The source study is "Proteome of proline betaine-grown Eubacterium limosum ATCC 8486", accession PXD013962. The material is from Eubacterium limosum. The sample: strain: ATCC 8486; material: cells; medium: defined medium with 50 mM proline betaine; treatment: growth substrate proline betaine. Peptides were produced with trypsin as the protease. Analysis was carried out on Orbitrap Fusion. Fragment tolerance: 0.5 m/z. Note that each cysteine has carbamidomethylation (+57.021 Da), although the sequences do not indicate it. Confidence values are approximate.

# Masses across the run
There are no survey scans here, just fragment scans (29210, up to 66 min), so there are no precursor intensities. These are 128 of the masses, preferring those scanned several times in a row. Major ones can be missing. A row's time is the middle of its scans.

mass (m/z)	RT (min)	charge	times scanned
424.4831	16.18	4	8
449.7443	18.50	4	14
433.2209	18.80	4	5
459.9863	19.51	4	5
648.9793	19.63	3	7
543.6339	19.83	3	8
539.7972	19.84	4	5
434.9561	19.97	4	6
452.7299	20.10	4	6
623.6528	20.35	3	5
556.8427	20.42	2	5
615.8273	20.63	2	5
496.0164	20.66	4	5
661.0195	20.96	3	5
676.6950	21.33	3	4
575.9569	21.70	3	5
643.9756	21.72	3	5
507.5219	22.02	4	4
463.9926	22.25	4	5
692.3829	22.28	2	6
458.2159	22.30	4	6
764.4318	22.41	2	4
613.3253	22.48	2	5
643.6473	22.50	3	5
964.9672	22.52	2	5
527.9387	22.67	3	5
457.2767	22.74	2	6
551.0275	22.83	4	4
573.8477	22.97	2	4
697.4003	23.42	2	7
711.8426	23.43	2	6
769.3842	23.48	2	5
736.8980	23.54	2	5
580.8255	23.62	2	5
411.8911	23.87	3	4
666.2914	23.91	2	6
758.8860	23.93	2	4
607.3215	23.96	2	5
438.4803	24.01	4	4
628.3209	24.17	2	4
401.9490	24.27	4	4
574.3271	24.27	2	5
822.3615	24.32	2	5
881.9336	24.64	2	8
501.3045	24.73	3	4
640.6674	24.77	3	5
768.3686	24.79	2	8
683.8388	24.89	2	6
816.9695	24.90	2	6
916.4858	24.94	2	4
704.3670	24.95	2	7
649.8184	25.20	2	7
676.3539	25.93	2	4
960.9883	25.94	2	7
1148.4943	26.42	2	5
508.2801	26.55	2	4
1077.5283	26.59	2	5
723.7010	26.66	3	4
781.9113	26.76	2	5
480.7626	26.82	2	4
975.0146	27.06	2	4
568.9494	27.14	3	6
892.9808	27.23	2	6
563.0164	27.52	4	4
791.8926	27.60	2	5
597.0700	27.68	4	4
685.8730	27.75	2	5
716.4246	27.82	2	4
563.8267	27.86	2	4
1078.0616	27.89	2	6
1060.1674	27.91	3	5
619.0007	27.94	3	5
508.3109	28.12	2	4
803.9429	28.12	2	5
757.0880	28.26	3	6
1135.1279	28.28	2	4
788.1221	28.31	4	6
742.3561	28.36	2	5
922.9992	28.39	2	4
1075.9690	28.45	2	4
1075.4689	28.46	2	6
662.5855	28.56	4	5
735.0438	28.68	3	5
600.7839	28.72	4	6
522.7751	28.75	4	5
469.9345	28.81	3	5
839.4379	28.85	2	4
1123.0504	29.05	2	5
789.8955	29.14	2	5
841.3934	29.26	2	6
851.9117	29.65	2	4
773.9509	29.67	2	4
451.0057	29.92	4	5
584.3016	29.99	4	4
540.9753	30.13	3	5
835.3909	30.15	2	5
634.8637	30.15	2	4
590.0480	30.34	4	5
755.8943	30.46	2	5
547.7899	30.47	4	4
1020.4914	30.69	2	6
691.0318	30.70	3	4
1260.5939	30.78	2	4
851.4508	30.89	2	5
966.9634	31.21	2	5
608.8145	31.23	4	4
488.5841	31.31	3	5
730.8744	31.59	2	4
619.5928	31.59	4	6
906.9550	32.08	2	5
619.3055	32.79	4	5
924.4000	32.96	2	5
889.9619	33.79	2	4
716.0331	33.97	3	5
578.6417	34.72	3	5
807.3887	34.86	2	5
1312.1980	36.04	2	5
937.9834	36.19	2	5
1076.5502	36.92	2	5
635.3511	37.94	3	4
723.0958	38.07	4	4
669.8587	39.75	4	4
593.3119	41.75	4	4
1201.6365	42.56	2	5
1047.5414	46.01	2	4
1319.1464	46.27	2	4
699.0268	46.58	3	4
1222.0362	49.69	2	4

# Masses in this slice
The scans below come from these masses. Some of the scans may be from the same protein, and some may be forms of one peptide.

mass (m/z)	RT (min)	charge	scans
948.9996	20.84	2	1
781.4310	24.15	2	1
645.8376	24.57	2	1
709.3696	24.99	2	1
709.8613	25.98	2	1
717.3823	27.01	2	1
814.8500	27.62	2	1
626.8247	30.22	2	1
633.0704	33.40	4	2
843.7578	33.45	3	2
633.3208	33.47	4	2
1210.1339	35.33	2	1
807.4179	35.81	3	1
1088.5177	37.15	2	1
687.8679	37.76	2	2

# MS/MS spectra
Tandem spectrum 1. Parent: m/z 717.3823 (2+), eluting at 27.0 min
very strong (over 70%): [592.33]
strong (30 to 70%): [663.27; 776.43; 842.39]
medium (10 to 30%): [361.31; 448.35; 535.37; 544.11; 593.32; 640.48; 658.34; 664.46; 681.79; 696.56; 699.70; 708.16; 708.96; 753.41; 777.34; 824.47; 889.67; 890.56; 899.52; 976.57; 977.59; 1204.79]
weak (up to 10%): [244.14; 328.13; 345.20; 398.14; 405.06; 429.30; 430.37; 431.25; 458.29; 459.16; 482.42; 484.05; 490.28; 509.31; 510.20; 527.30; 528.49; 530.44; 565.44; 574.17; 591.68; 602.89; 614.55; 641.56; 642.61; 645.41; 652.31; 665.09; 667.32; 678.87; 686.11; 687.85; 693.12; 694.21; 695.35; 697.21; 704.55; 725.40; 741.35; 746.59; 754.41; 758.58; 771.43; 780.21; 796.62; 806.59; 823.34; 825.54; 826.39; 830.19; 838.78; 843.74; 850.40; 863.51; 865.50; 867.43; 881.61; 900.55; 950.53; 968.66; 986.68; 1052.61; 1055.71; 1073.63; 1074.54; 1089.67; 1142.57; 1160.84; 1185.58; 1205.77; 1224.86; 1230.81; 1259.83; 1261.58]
First choice: TQDLSILAGSSSVR 0.99
Source protein: Glucose-1-phosphate adenylyltransferase subunit GlgD (glgD, A0AAC9QTD6)
Interpreted peaks:
mz,ion
361.31,y3
448.35,y4
535.37,y5
592.33,y6
663.27,y7
776.43,y8
889.67,y9
976.57,y10
1089.67,y11
1204.79,y12
345.20,b3
458.29,b4
658.34,b6
771.43,b7
842.39,b8
899.52,b9
986.68,b10
1073.63,b11
645.41,y7-H2O
328.13,b3-NH3
527.30,b5-H2O
640.48,b6-H2O
753.41,b7-H2O
824.47,b8-H2O
881.61,b9-H2O
968.66,b10-H2O
1055.71,b11-H2O
1142.57,b12-H2O
708.16,precursor-H2O++
593.32,y6 13C
641.56,b6-H2O 13C
664.46,y7 13C
777.34,y8 13C
890.56,y9 13C
900.55,b9 13C
977.59,y10 13C
1074.54,b11 13C
1205.77,y12 13C

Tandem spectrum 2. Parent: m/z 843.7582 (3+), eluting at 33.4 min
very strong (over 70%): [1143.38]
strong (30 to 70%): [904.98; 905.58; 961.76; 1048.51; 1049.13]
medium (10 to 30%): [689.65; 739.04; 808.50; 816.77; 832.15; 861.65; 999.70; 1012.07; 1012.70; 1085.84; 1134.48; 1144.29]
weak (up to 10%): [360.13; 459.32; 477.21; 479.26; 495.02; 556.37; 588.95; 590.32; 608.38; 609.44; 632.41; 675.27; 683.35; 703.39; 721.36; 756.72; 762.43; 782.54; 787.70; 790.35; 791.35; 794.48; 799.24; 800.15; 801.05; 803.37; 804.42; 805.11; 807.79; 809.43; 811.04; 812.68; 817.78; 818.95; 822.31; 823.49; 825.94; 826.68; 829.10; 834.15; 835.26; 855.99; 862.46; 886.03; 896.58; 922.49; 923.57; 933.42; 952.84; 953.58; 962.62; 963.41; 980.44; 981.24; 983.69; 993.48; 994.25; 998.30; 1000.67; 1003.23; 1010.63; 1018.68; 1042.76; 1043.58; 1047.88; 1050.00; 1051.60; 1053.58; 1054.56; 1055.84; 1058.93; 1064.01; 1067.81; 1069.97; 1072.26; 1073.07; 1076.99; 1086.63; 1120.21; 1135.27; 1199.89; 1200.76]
First choice: MIDFTLSNMVNSGISHVGVVGSHK 0.99
Source protein: Glucose-1-phosphate adenylyltransferase subunit GlgD (glgD, A0AAC9QTD6)
Interpreted peaks:
mz,ion
683.35,y7
689.65,y14++
739.04,y15++
804.42,y16++
861.65,y17++
904.98,y18++
961.76,y19++
1012.07,y20++
1085.84,y21++
1143.38,y22++
360.13,b3
721.36,b6
808.50,b7
1053.58,b9
809.43,b7 13C
1054.56,b9 13C

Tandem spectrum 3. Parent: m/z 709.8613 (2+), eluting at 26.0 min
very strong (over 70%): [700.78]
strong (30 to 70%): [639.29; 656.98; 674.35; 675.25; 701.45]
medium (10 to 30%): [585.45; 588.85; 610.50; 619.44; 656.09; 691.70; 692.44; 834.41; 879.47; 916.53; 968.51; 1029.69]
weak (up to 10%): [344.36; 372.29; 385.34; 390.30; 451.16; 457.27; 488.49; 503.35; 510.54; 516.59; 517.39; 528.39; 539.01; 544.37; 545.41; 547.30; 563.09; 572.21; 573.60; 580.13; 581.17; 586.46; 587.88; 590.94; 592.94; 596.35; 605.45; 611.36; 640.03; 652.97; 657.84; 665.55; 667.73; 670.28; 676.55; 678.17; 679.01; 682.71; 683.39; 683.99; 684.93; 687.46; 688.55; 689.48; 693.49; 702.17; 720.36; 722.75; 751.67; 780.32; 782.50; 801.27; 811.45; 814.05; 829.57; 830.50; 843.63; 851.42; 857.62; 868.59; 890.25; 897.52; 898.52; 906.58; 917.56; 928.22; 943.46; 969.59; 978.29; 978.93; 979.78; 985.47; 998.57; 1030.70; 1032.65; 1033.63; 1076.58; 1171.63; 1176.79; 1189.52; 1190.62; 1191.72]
First choice: ELFLSEN[Deamidated]SIHTK 0.98
Source protein: Glucose-1-phosphate adenylyltransferase subunit GlgD (glgD, A0AAC9QTD6)
Interpreted peaks:
mz,ion
385.34,y3
585.45,y5
829.57,y7
916.53,y8
1029.69,y9
1176.79,y10
588.85,y10++
390.30,b3
503.35,b4
834.41,b7
1171.63,b10
898.52,y8-H2O
372.29,b3-H2O
700.78,precursor-H2O++
586.46,y5 13C
830.50,y7 13C
917.56,y8 13C
1030.70,y9 13C

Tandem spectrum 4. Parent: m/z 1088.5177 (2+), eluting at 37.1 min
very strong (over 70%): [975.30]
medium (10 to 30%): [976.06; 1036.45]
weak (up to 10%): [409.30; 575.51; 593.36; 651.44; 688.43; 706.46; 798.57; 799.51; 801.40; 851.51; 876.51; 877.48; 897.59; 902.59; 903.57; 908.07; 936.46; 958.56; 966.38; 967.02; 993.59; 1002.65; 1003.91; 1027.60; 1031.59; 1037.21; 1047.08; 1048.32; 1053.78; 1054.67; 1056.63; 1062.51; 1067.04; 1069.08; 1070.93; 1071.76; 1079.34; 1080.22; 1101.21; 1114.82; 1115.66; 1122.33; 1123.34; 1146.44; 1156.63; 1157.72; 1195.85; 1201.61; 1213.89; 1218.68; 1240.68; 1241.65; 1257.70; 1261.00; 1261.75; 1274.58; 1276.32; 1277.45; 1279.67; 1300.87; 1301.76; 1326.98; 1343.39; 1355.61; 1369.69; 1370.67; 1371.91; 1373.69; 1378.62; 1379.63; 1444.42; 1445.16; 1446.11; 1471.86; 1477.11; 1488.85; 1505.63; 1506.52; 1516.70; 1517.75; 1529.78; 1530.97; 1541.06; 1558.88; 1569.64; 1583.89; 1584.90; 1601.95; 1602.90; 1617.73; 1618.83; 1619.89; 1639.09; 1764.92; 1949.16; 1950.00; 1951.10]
First choice: VQPSFTFENNDVFLEFDK 0.99
Source protein: Glucose-1-phosphate adenylyltransferase subunit GlgD (glgD, A0AAC9QTD6)
Interpreted peaks:
mz,ion
409.30,y3
651.44,y5
798.57,y6
897.59,y7
1240.68,y10
1369.69,y11
1516.70,y12
1617.73,y13
975.30,y16++
936.46,b8
1279.67,b11
1378.62,b12
1261.75,b11-H2O
799.51,y6 13C
1241.65,y10 13C
1370.67,y11 13C
1379.63,b12 13C
1517.75,y12 13C
1618.83,y13 13C

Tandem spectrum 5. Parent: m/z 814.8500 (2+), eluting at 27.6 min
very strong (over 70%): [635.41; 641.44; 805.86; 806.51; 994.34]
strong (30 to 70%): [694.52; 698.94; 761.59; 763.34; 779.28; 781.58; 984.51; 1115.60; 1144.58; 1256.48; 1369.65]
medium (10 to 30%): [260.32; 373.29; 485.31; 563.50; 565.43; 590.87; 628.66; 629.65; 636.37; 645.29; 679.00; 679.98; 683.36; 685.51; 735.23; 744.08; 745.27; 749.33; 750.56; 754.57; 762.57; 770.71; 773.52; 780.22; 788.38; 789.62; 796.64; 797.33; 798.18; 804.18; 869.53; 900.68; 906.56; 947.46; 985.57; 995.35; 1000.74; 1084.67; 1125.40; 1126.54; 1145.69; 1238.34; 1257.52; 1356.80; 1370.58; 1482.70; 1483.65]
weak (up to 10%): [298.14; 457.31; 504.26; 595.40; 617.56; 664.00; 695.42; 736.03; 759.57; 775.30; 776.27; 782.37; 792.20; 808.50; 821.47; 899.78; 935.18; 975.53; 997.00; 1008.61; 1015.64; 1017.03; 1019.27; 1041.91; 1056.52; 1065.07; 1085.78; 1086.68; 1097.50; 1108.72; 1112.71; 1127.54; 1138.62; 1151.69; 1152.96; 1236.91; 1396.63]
First choice: MTDHCYADMMIIK 0.99
Source protein: Glucose-1-phosphate adenylyltransferase subunit GlgD (glgD, A0AAC9QTD6)
Interpreted peaks:
mz,ion
260.32,y2
373.29,y3
504.26,y4
635.41,y5
821.47,y7
984.51,y8
1144.58,y9
641.44,y10++
1396.63,y11
698.94,y11++
749.33,y12++
485.31,b4
645.29,b5
994.34,b8
1125.40,b9
1256.48,b10
1369.65,b11
1482.70,b12
457.31,a4
1097.50,a9
805.86,precursor-H2O++
636.37,y5 13C
985.57,y8 13C
995.35,b8 13C
1145.69,y9 13C
1257.52,b10 13C
1370.58,b11 13C
1483.65,b12 13C

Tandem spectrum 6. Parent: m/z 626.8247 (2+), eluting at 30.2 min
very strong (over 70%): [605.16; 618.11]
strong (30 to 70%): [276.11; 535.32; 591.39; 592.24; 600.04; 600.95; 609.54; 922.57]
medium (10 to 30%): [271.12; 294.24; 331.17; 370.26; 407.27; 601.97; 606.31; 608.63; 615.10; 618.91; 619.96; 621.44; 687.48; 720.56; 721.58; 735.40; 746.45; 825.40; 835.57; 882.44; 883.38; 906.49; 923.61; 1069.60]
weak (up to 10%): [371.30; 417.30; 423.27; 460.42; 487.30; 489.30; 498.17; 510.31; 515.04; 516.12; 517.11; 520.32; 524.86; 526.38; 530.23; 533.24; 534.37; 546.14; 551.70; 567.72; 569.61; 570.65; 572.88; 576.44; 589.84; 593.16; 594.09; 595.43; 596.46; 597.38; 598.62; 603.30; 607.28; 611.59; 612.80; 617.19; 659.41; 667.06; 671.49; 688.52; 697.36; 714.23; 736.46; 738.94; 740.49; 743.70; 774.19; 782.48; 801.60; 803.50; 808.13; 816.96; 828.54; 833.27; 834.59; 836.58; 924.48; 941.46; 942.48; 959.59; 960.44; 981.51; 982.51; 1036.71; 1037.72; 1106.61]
First choice: TN[Deamidated]NSDVTLIFK 0.60; or TNN[Deamidated]SDVTLIFK 0.35
The site of the modification is ambiguous.
Source protein: Glucose-1-phosphate adenylyltransferase subunit GlgD (glgD, A0AAC9QTD6)
Interpreted peaks (top candidate):
mz,ion
294.24,y2
407.27,y3
520.32,y4
621.44,y5
720.56,y6
835.57,y7
922.57,y8
1036.71,y9
576.44,y10++
331.17,b3
533.24,b5
959.59,b9
1106.61,b10
516.12,b5-NH3
941.46,b9-H2O
942.48,b9-NH3
618.11,precursor-H2O++
836.58,y7 13C
923.61,y8 13C
960.44,b9 13C

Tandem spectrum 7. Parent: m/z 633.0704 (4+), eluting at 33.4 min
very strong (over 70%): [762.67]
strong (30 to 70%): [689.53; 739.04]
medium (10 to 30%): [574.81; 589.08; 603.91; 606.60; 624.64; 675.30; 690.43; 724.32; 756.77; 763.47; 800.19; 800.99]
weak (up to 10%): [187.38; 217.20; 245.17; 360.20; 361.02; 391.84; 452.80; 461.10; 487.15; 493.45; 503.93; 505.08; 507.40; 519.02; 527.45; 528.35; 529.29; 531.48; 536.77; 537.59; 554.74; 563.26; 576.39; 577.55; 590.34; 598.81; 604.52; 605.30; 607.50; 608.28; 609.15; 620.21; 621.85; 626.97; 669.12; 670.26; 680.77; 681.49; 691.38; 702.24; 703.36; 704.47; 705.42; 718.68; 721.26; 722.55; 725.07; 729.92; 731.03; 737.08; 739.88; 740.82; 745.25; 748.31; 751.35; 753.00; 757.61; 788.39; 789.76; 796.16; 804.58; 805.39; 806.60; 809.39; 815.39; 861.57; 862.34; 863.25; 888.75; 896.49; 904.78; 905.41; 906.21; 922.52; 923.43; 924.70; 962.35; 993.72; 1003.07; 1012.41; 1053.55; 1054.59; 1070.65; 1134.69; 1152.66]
The same neutral mass as scan 2, in a different charge state and at about the same time. Recurring here: that scan's b9, y14++, y15++, y16++ and y17++.
First choice: MIDFTLSNMVNSGISHVGVVGSHK 0.99
Source protein: Glucose-1-phosphate adenylyltransferase subunit GlgD (glgD, A0AAC9QTD6)
Interpreted peaks:
mz,ion
527.45,y5
503.93,y10++
589.08,y12++
689.53,y14++
739.04,y15++
804.58,y16++
861.57,y17++
574.81,y17+++
603.91,y18+++
675.30,y20+++
724.32,y21+++
800.19,y23+++
245.17,b2
608.28,b5
922.52,b8
1053.55,b9
590.34,b5-H2O
703.36,b6-H2O
217.20,a2
756.77,y22-H2O+++ or y22-NH3+++
762.67,b14++ or y22+++
905.41,y18++ or b8-NH3
609.15,b5 13C
923.43,b8 13C
1054.59,b9 13C

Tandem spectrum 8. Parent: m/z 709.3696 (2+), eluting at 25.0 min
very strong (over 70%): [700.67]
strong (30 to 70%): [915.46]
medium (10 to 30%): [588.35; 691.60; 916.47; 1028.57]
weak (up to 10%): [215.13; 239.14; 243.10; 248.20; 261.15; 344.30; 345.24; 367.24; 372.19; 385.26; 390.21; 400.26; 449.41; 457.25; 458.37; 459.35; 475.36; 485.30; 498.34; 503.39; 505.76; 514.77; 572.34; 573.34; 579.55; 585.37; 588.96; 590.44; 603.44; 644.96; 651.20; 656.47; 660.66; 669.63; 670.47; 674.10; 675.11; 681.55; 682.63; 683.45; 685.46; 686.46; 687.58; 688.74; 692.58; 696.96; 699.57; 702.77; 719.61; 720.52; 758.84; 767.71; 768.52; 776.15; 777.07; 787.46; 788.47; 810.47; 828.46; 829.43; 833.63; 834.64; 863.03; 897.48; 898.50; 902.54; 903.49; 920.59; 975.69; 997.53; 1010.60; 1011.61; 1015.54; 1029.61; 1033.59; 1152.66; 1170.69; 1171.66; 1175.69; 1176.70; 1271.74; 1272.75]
Compared with scan 3, the neutral mass is about 0.98 Da lighter. Recurring here: scan 3's b3, y3 and y5.
First choice: ELFLSENSIHTK 0.99
Source protein: Glucose-1-phosphate adenylyltransferase subunit GlgD (glgD, A0AAC9QTD6)
Interpreted peaks:
mz,ion
248.20,y2
385.26,y3
498.34,y4
585.37,y5
828.46,y7
915.46,y8
1028.57,y9
514.77,y9++
1175.69,y10
588.35,y10++
644.96,y11++
243.10,b2
390.21,b3
1170.69,b10
367.24,y3-H2O
897.48,y8-H2O
579.55,y10-H2O++
372.19,b3-H2O
485.30,b4-H2O
572.34,b5-H2O
215.13,a2
700.67,precursor-H2O++
829.43,y7 13C
916.47,y8 13C
1029.61,y9 13C
1171.66,b10 13C
1176.70,y10 13C

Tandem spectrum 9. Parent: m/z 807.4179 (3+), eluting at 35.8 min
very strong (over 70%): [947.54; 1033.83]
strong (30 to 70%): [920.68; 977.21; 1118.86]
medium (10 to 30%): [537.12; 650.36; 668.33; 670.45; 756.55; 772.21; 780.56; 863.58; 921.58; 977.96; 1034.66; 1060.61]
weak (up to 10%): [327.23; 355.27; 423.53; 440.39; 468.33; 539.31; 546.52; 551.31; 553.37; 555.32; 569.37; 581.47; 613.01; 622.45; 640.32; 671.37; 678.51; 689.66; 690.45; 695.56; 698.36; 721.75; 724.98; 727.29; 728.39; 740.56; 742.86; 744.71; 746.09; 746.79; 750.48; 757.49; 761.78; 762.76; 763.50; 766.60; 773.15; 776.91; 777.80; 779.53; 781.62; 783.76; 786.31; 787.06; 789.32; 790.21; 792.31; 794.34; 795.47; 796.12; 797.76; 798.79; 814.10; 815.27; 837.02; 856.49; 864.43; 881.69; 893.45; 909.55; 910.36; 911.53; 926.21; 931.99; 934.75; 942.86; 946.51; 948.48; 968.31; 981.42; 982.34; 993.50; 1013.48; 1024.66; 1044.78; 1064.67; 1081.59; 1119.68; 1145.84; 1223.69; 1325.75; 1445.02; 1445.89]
First choice: AIGIILNVDGDNSDLN[Deamidated]ELLQHR 0.70; or AIGIILNVDGDN[Deamidated]SDLNELLQHR 0.20
The site of the modification is ambiguous.
Source protein: Glucose-1-phosphate adenylyltransferase subunit GlgD (glgD, A0AAC9QTD6)
Interpreted peaks (top candidate):
mz,ion
553.37,y4
910.36,y7
670.45,y11++
756.55,y13++
814.10,y14++
863.58,y15++
920.68,y16++
977.21,y17++
1033.83,y18++
1118.86,y20++
746.09,y20+++
355.27,b4
468.33,b5
581.47,b6
695.56,b7
909.55,b9
1081.59,b11
537.12,y14-H2O+++
911.53,y7 13C

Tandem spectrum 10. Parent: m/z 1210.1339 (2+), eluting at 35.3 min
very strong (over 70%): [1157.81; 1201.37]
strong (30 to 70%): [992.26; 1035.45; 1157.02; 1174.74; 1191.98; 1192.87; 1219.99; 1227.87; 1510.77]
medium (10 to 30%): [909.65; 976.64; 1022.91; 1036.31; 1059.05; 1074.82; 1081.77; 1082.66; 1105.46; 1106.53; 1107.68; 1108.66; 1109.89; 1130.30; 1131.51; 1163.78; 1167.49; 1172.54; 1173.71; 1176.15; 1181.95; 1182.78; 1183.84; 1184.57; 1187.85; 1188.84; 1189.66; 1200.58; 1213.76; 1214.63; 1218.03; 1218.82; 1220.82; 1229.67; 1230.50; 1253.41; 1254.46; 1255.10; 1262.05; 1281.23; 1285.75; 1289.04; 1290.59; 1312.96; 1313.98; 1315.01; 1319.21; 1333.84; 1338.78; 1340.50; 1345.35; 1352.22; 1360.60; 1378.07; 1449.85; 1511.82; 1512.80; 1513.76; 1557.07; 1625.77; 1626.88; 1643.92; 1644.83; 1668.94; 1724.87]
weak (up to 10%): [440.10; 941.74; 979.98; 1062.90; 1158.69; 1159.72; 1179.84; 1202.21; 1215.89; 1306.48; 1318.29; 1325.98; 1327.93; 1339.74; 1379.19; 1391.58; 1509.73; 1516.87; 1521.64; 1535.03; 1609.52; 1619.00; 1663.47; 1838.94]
First choice: AIGIILNVDGDNSDLNELLQHR 0.90
Source protein: Glucose-1-phosphate adenylyltransferase subunit GlgD (glgD, A0AAC9QTD6)
Interpreted peaks:
mz,ion
1338.78,y11
1510.77,y13
1625.77,y14
1724.87,y15
1838.94,y16
976.64,y17++
1174.74,y21++
1081.77,b11
909.65,b9 or y7
1201.37,precursor-H2O++
1082.66,b11 13C
1339.74,y11 13C
1511.82,y13 13C
1626.88,y14 13C

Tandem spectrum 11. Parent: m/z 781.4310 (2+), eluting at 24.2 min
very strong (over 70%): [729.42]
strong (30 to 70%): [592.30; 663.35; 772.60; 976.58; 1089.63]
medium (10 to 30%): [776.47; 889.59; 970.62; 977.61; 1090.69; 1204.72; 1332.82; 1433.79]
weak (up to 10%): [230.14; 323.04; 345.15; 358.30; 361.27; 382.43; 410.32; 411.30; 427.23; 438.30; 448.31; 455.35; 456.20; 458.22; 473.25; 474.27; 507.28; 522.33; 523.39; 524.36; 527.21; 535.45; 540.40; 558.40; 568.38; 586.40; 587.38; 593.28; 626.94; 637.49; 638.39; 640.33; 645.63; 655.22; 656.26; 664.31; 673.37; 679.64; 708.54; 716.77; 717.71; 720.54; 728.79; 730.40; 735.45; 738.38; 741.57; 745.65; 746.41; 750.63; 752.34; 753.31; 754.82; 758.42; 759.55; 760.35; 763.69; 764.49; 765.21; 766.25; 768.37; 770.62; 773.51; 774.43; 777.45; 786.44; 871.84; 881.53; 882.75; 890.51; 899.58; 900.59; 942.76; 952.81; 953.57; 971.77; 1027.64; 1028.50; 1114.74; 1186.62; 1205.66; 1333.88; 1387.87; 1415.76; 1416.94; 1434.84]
Compared with scan 1, this peptide measures about 128.10 Da heavier. The peaks in common include scan 1's y5, y6, y7, y8, y9, y10, y11 and y12. Moved by the same mass: scan 1's b3 to 473.25 (b4 here), b4 to 586.40 (b5 here), b7 to 899.58 (b8 here), b8 to 970.62 (b9 here), b10 to 1114.74 (b11 here).
First choice: KTQDLSILAGSSSVR 0.99
Source protein: Glucose-1-phosphate adenylyltransferase subunit GlgD (glgD, A0AAC9QTD6)
Interpreted peaks:
mz,ion
361.27,y3
448.31,y4
535.45,y5
592.30,y6
663.35,y7
776.47,y8
889.59,y9
976.58,y10
1089.63,y11
1204.72,y12
1332.82,y13
1433.79,y14
473.25,b4
586.40,b5
673.37,b6
899.58,b8
970.62,b9
1114.74,b11
758.42,y8-H2O
1415.76,y14-H2O
455.35,b4-H2O
568.38,b5-H2O
768.37,b7-H2O
881.53,b8-H2O
558.40,a5
772.60,precursor-H2O++
474.27,b4 13C
587.38,b5 13C
593.28,y6 13C
664.31,y7 13C
777.45,y8 13C
890.51,y9 13C
900.59,b8 13C
971.77,b9 13C
977.61,y10 13C
1090.69,y11 13C
1205.66,y12 13C
1333.88,y13 13C
1416.94,y14-H2O 13C
1434.84,y14 13C

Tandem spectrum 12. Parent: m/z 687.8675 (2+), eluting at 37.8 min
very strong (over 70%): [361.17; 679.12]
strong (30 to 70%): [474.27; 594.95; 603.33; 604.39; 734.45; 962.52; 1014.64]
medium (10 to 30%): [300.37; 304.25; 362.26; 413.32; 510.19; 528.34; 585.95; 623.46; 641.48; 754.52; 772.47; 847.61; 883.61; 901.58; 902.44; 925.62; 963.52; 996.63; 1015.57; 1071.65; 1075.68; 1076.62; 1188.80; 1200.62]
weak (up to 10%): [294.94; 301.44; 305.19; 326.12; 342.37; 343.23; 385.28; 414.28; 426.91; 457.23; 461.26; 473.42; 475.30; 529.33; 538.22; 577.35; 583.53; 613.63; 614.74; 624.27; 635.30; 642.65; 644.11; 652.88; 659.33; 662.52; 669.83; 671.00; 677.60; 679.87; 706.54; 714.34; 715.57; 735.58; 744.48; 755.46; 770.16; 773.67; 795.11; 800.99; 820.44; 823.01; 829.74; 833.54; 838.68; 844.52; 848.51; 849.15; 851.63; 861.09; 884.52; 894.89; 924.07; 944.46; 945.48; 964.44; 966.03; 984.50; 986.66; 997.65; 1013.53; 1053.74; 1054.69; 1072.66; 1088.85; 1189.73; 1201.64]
First choice: SVLLDLMELGER 0.99
Source protein: Glucose-1-phosphate adenylyltransferase subunit GlgD (glgD, A0AAC9QTD6)
Interpreted peaks:
mz,ion
304.25,y2
361.17,y3
474.27,y4
603.33,y5
734.45,y6
847.61,y7
962.52,y8
1075.68,y9
1188.80,y10
594.95,y10++
300.37,b3
413.32,b4
528.34,b5
641.48,b6
772.47,b7
901.58,b8
1014.64,b9
1071.65,b10
1200.62,b11
585.95,y10-H2O++
623.46,b6-H2O
754.52,b7-H2O
883.61,b8-H2O
996.63,b9-H2O
1053.74,b10-H2O
385.28,a4
744.48,a7
986.66,a9
679.12,precursor-H2O++
362.26,y3 13C
414.28,b4 13C
475.30,y4 13C
529.33,b5 13C
604.39,y5 13C
624.27,b6-H2O 13C
642.65,b6 13C
735.58,y6 13C
755.46,b7-H2O 13C
848.51,y7 13C
884.52,b8-H2O 13C
902.44,b8 13C
963.52,y8 13C
997.65,b9-H2O 13C
1015.57,b9 13C
1072.66,b10 13C
1076.62,y9 13C
1189.73,y10 13C
1201.64,b11 13C

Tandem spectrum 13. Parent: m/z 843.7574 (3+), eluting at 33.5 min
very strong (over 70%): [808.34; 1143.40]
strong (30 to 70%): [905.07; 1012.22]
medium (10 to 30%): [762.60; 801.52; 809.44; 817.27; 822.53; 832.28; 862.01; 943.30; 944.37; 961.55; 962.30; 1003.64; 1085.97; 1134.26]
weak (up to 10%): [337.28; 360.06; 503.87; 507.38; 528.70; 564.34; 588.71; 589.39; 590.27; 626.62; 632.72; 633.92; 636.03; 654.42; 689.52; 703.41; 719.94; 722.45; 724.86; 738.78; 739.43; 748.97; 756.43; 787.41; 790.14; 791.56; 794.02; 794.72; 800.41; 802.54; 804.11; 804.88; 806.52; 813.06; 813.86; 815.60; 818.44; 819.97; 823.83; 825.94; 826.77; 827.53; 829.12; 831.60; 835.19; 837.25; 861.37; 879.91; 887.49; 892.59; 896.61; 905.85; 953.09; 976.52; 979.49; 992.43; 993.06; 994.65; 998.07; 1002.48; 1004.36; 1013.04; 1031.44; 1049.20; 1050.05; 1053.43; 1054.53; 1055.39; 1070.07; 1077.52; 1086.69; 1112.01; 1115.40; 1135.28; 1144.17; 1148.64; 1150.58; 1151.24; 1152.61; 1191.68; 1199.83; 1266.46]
The same precursor as scan 2 and at about the same time. The peaks in common include that scan's b3, b7, b9, y18++, y19++, y20++, y21++ and y22++.
First choice: MIDFTLSNMVNSGISHVGVVGSHK 0.99
Source protein: Glucose-1-phosphate adenylyltransferase subunit GlgD (glgD, A0AAC9QTD6)
Interpreted peaks:
mz,ion
905.07,y18++
961.55,y19++
1012.22,y20++
1085.97,y21++
1143.40,y22++
800.41,y23+++
360.06,b3
808.34,b7
1053.43,b9
1152.61,b10
1266.46,b11
1134.26,y22-H2O++
993.06,b19-H2O++
762.60,b14++ or y22+++
809.44,b7 13C
1054.53,b9 13C

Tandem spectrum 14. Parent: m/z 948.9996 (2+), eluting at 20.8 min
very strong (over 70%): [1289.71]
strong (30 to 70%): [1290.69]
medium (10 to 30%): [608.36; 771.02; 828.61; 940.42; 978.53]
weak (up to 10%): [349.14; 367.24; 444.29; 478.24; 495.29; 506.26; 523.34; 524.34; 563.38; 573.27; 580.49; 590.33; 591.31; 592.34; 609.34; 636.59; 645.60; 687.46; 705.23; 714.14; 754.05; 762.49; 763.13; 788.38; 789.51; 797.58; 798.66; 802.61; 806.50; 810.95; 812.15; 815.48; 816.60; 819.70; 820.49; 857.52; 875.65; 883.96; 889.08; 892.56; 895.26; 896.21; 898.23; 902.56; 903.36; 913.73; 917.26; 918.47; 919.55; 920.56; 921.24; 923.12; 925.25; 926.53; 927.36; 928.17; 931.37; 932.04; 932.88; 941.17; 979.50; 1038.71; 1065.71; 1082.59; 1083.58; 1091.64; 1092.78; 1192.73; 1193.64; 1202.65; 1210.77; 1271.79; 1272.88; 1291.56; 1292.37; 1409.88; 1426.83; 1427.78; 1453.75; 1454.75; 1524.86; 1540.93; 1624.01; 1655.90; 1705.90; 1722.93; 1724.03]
First choice: IKDNHPTLYQNEAVVR 0.99
Source protein: Glucose-1-phosphate adenylyltransferase subunit GlgD (glgD, A0AAC9QTD6)
Interpreted peaks:
mz,ion
444.29,y4
573.27,y5
815.48,y7
978.53,y8
1091.64,y9
1192.73,y10
1289.71,y11
645.60,y11++
1426.83,y12
714.14,y12++
1540.93,y13
771.02,y13++
828.61,y14++
892.56,y15++
608.36,b5
806.50,b7
919.55,b8
1082.59,b9
1453.75,b12
1722.93,b15
1271.79,y11-H2O
590.33,b5-H2O
591.31,b5-NH3
1705.90,b15-NH3
580.49,a5
592.34,b5-NH3 13C
609.34,b5 13C
816.60,y7 13C
920.56,b8 13C
979.50,y8 13C
1083.58,b9 13C
1092.78,y9 13C
1290.69,y11 13C
1427.78,y12 13C
1454.75,b12 13C
1724.03,b15 13C

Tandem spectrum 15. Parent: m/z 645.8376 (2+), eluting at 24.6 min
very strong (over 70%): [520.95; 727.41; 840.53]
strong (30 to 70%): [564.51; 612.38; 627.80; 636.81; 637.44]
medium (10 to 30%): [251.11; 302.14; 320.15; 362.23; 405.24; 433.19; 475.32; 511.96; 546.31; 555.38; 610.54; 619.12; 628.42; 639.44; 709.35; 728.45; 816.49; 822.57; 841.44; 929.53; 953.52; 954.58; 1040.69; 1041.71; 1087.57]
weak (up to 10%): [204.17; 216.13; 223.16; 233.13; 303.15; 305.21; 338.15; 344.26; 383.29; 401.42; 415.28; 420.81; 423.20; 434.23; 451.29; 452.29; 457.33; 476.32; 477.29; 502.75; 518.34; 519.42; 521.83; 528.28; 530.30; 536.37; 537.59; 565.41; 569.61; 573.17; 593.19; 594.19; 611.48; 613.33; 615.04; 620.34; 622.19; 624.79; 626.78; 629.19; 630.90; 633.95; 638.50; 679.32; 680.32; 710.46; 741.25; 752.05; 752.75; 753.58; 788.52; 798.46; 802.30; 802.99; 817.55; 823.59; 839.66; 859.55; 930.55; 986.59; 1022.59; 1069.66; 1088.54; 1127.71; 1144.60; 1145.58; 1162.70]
First choice: YSSLIDHLGTGK 0.99
Source protein: Glucose-1-phosphate adenylyltransferase subunit GlgD (glgD, A0AAC9QTD6)
Interpreted peaks:
mz,ion
204.17,y2
305.21,y3
362.23,y4
475.32,y5
612.38,y6
727.41,y7
840.53,y8
420.81,y8++
953.52,y9
477.29,y9++
1040.69,y10
520.95,y10++
1127.71,y11
564.51,y11++
251.11,b2
338.15,b3
451.29,b4
679.32,b6
816.49,b7
929.53,b8
986.59,b9
1087.57,b10
1144.60,b11
344.26,y4-H2O
457.33,y5-H2O
709.35,y7-H2O
822.57,y8-H2O
1022.59,y10-H2O
511.96,y10-H2O++
555.38,y11-H2O++
233.13,b2-H2O
320.15,b3-H2O
433.19,b4-H2O
546.31,b5-H2O
798.46,b7-H2O
1069.66,b10-H2O
223.16,a2
423.20,a4
536.37,a5
636.81,precursor-H2O++
434.23,b4-H2O 13C
452.29,b4 13C
476.32,y5 13C
613.33,y6 13C
680.32,b6 13C
728.45,y7 13C
817.55,b7 13C
823.59,y8-H2O 13C
841.44,y8 13C
930.55,b8 13C
954.58,y9 13C
1041.71,y10 13C
1088.54,b10 13C
1145.58,b11 13C

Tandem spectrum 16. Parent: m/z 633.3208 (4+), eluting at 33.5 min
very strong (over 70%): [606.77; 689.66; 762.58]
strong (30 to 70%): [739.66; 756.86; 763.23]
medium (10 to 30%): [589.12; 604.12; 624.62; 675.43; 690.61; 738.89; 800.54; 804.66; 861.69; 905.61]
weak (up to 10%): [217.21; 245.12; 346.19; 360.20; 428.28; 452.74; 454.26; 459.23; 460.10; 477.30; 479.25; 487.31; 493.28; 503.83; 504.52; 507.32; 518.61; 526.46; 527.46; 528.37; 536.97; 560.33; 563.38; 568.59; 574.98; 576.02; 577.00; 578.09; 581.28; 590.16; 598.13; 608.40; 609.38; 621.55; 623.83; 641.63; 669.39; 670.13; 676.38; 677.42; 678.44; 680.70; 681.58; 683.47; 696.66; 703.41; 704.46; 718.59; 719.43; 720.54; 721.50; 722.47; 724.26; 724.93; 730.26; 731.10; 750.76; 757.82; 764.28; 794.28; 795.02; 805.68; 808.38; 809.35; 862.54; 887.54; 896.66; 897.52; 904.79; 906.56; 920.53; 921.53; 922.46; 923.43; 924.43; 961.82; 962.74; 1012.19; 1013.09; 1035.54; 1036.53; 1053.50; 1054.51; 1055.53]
First choice: MIDFTLSNMVNSGISHVGVVGSHK isolated at M+1 0.99
Source protein: Glucose-1-phosphate adenylyltransferase subunit GlgD (glgD, A0AAC9QTD6)
Interpreted peaks:
mz,ion
527.46,y5
683.47,y7
589.12,y12++
689.66,y14++
738.89,y15++
804.66,y16++
861.69,y17++
904.79,y18++
1012.19,y20++
675.43,y20+++
724.26,y21+++
800.54,y23+++
245.12,b2
360.20,b3
507.32,b4
721.50,b6
922.46,b8
1053.50,b9
703.41,b6-H2O
217.21,a2
762.58,b14++ or y22+++
528.37,y5 13C
704.46,b6-H2O 13C
722.47,b6 13C
923.43,b8 13C
1054.51,b9 13C

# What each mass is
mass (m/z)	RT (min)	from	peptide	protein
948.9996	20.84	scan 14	IKDNHPTLYQNEAVVR	glgD
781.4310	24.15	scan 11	KTQDLSILAGSSSVR	glgD
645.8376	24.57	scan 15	YSSLIDHLGTGK	glgD
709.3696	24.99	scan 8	ELFLSENSIHTK	glgD
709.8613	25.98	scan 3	ELFLSEN[Deamidated]SIHTK	glgD
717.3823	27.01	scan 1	TQDLSILAGSSSVR	glgD
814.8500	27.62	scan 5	MTDHCYADMMIIK	glgD
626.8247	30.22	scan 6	TN[Deamidated]NSDVTLIFK (site uncertain)	glgD
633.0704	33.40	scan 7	MIDFTLSNMVNSGISHVGVVGSHK	glgD
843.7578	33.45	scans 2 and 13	MIDFTLSNMVNSGISHVGVVGSHK	glgD
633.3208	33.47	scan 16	MIDFTLSNMVNSGISHVGVVGSHK isolated at M+1	glgD
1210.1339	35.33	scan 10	AIGIILNVDGDNSDLNELLQHR	glgD
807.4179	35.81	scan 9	AIGIILNVDGDNSDLN[Deamidated]ELLQHR (site uncertain)	glgD
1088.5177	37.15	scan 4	VQPSFTFENNDVFLEFDK	glgD
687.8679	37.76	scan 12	SVLLDLMELGER	glgD

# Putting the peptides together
- Scans 1, 2, 3, 4, 5, 6, 7, 8, 9, 10, 11, 12, 13, 14, 15 and 16: 11 peptides of Glucose-1-phosphate adenylyltransferase subunit GlgD (glgD, A0AAC9QTD6). These scans cover residues 4-25, 38-73, 80-94, 143-153, 155-172, 185-197, 199-210 and 262-289 of its 370 residues.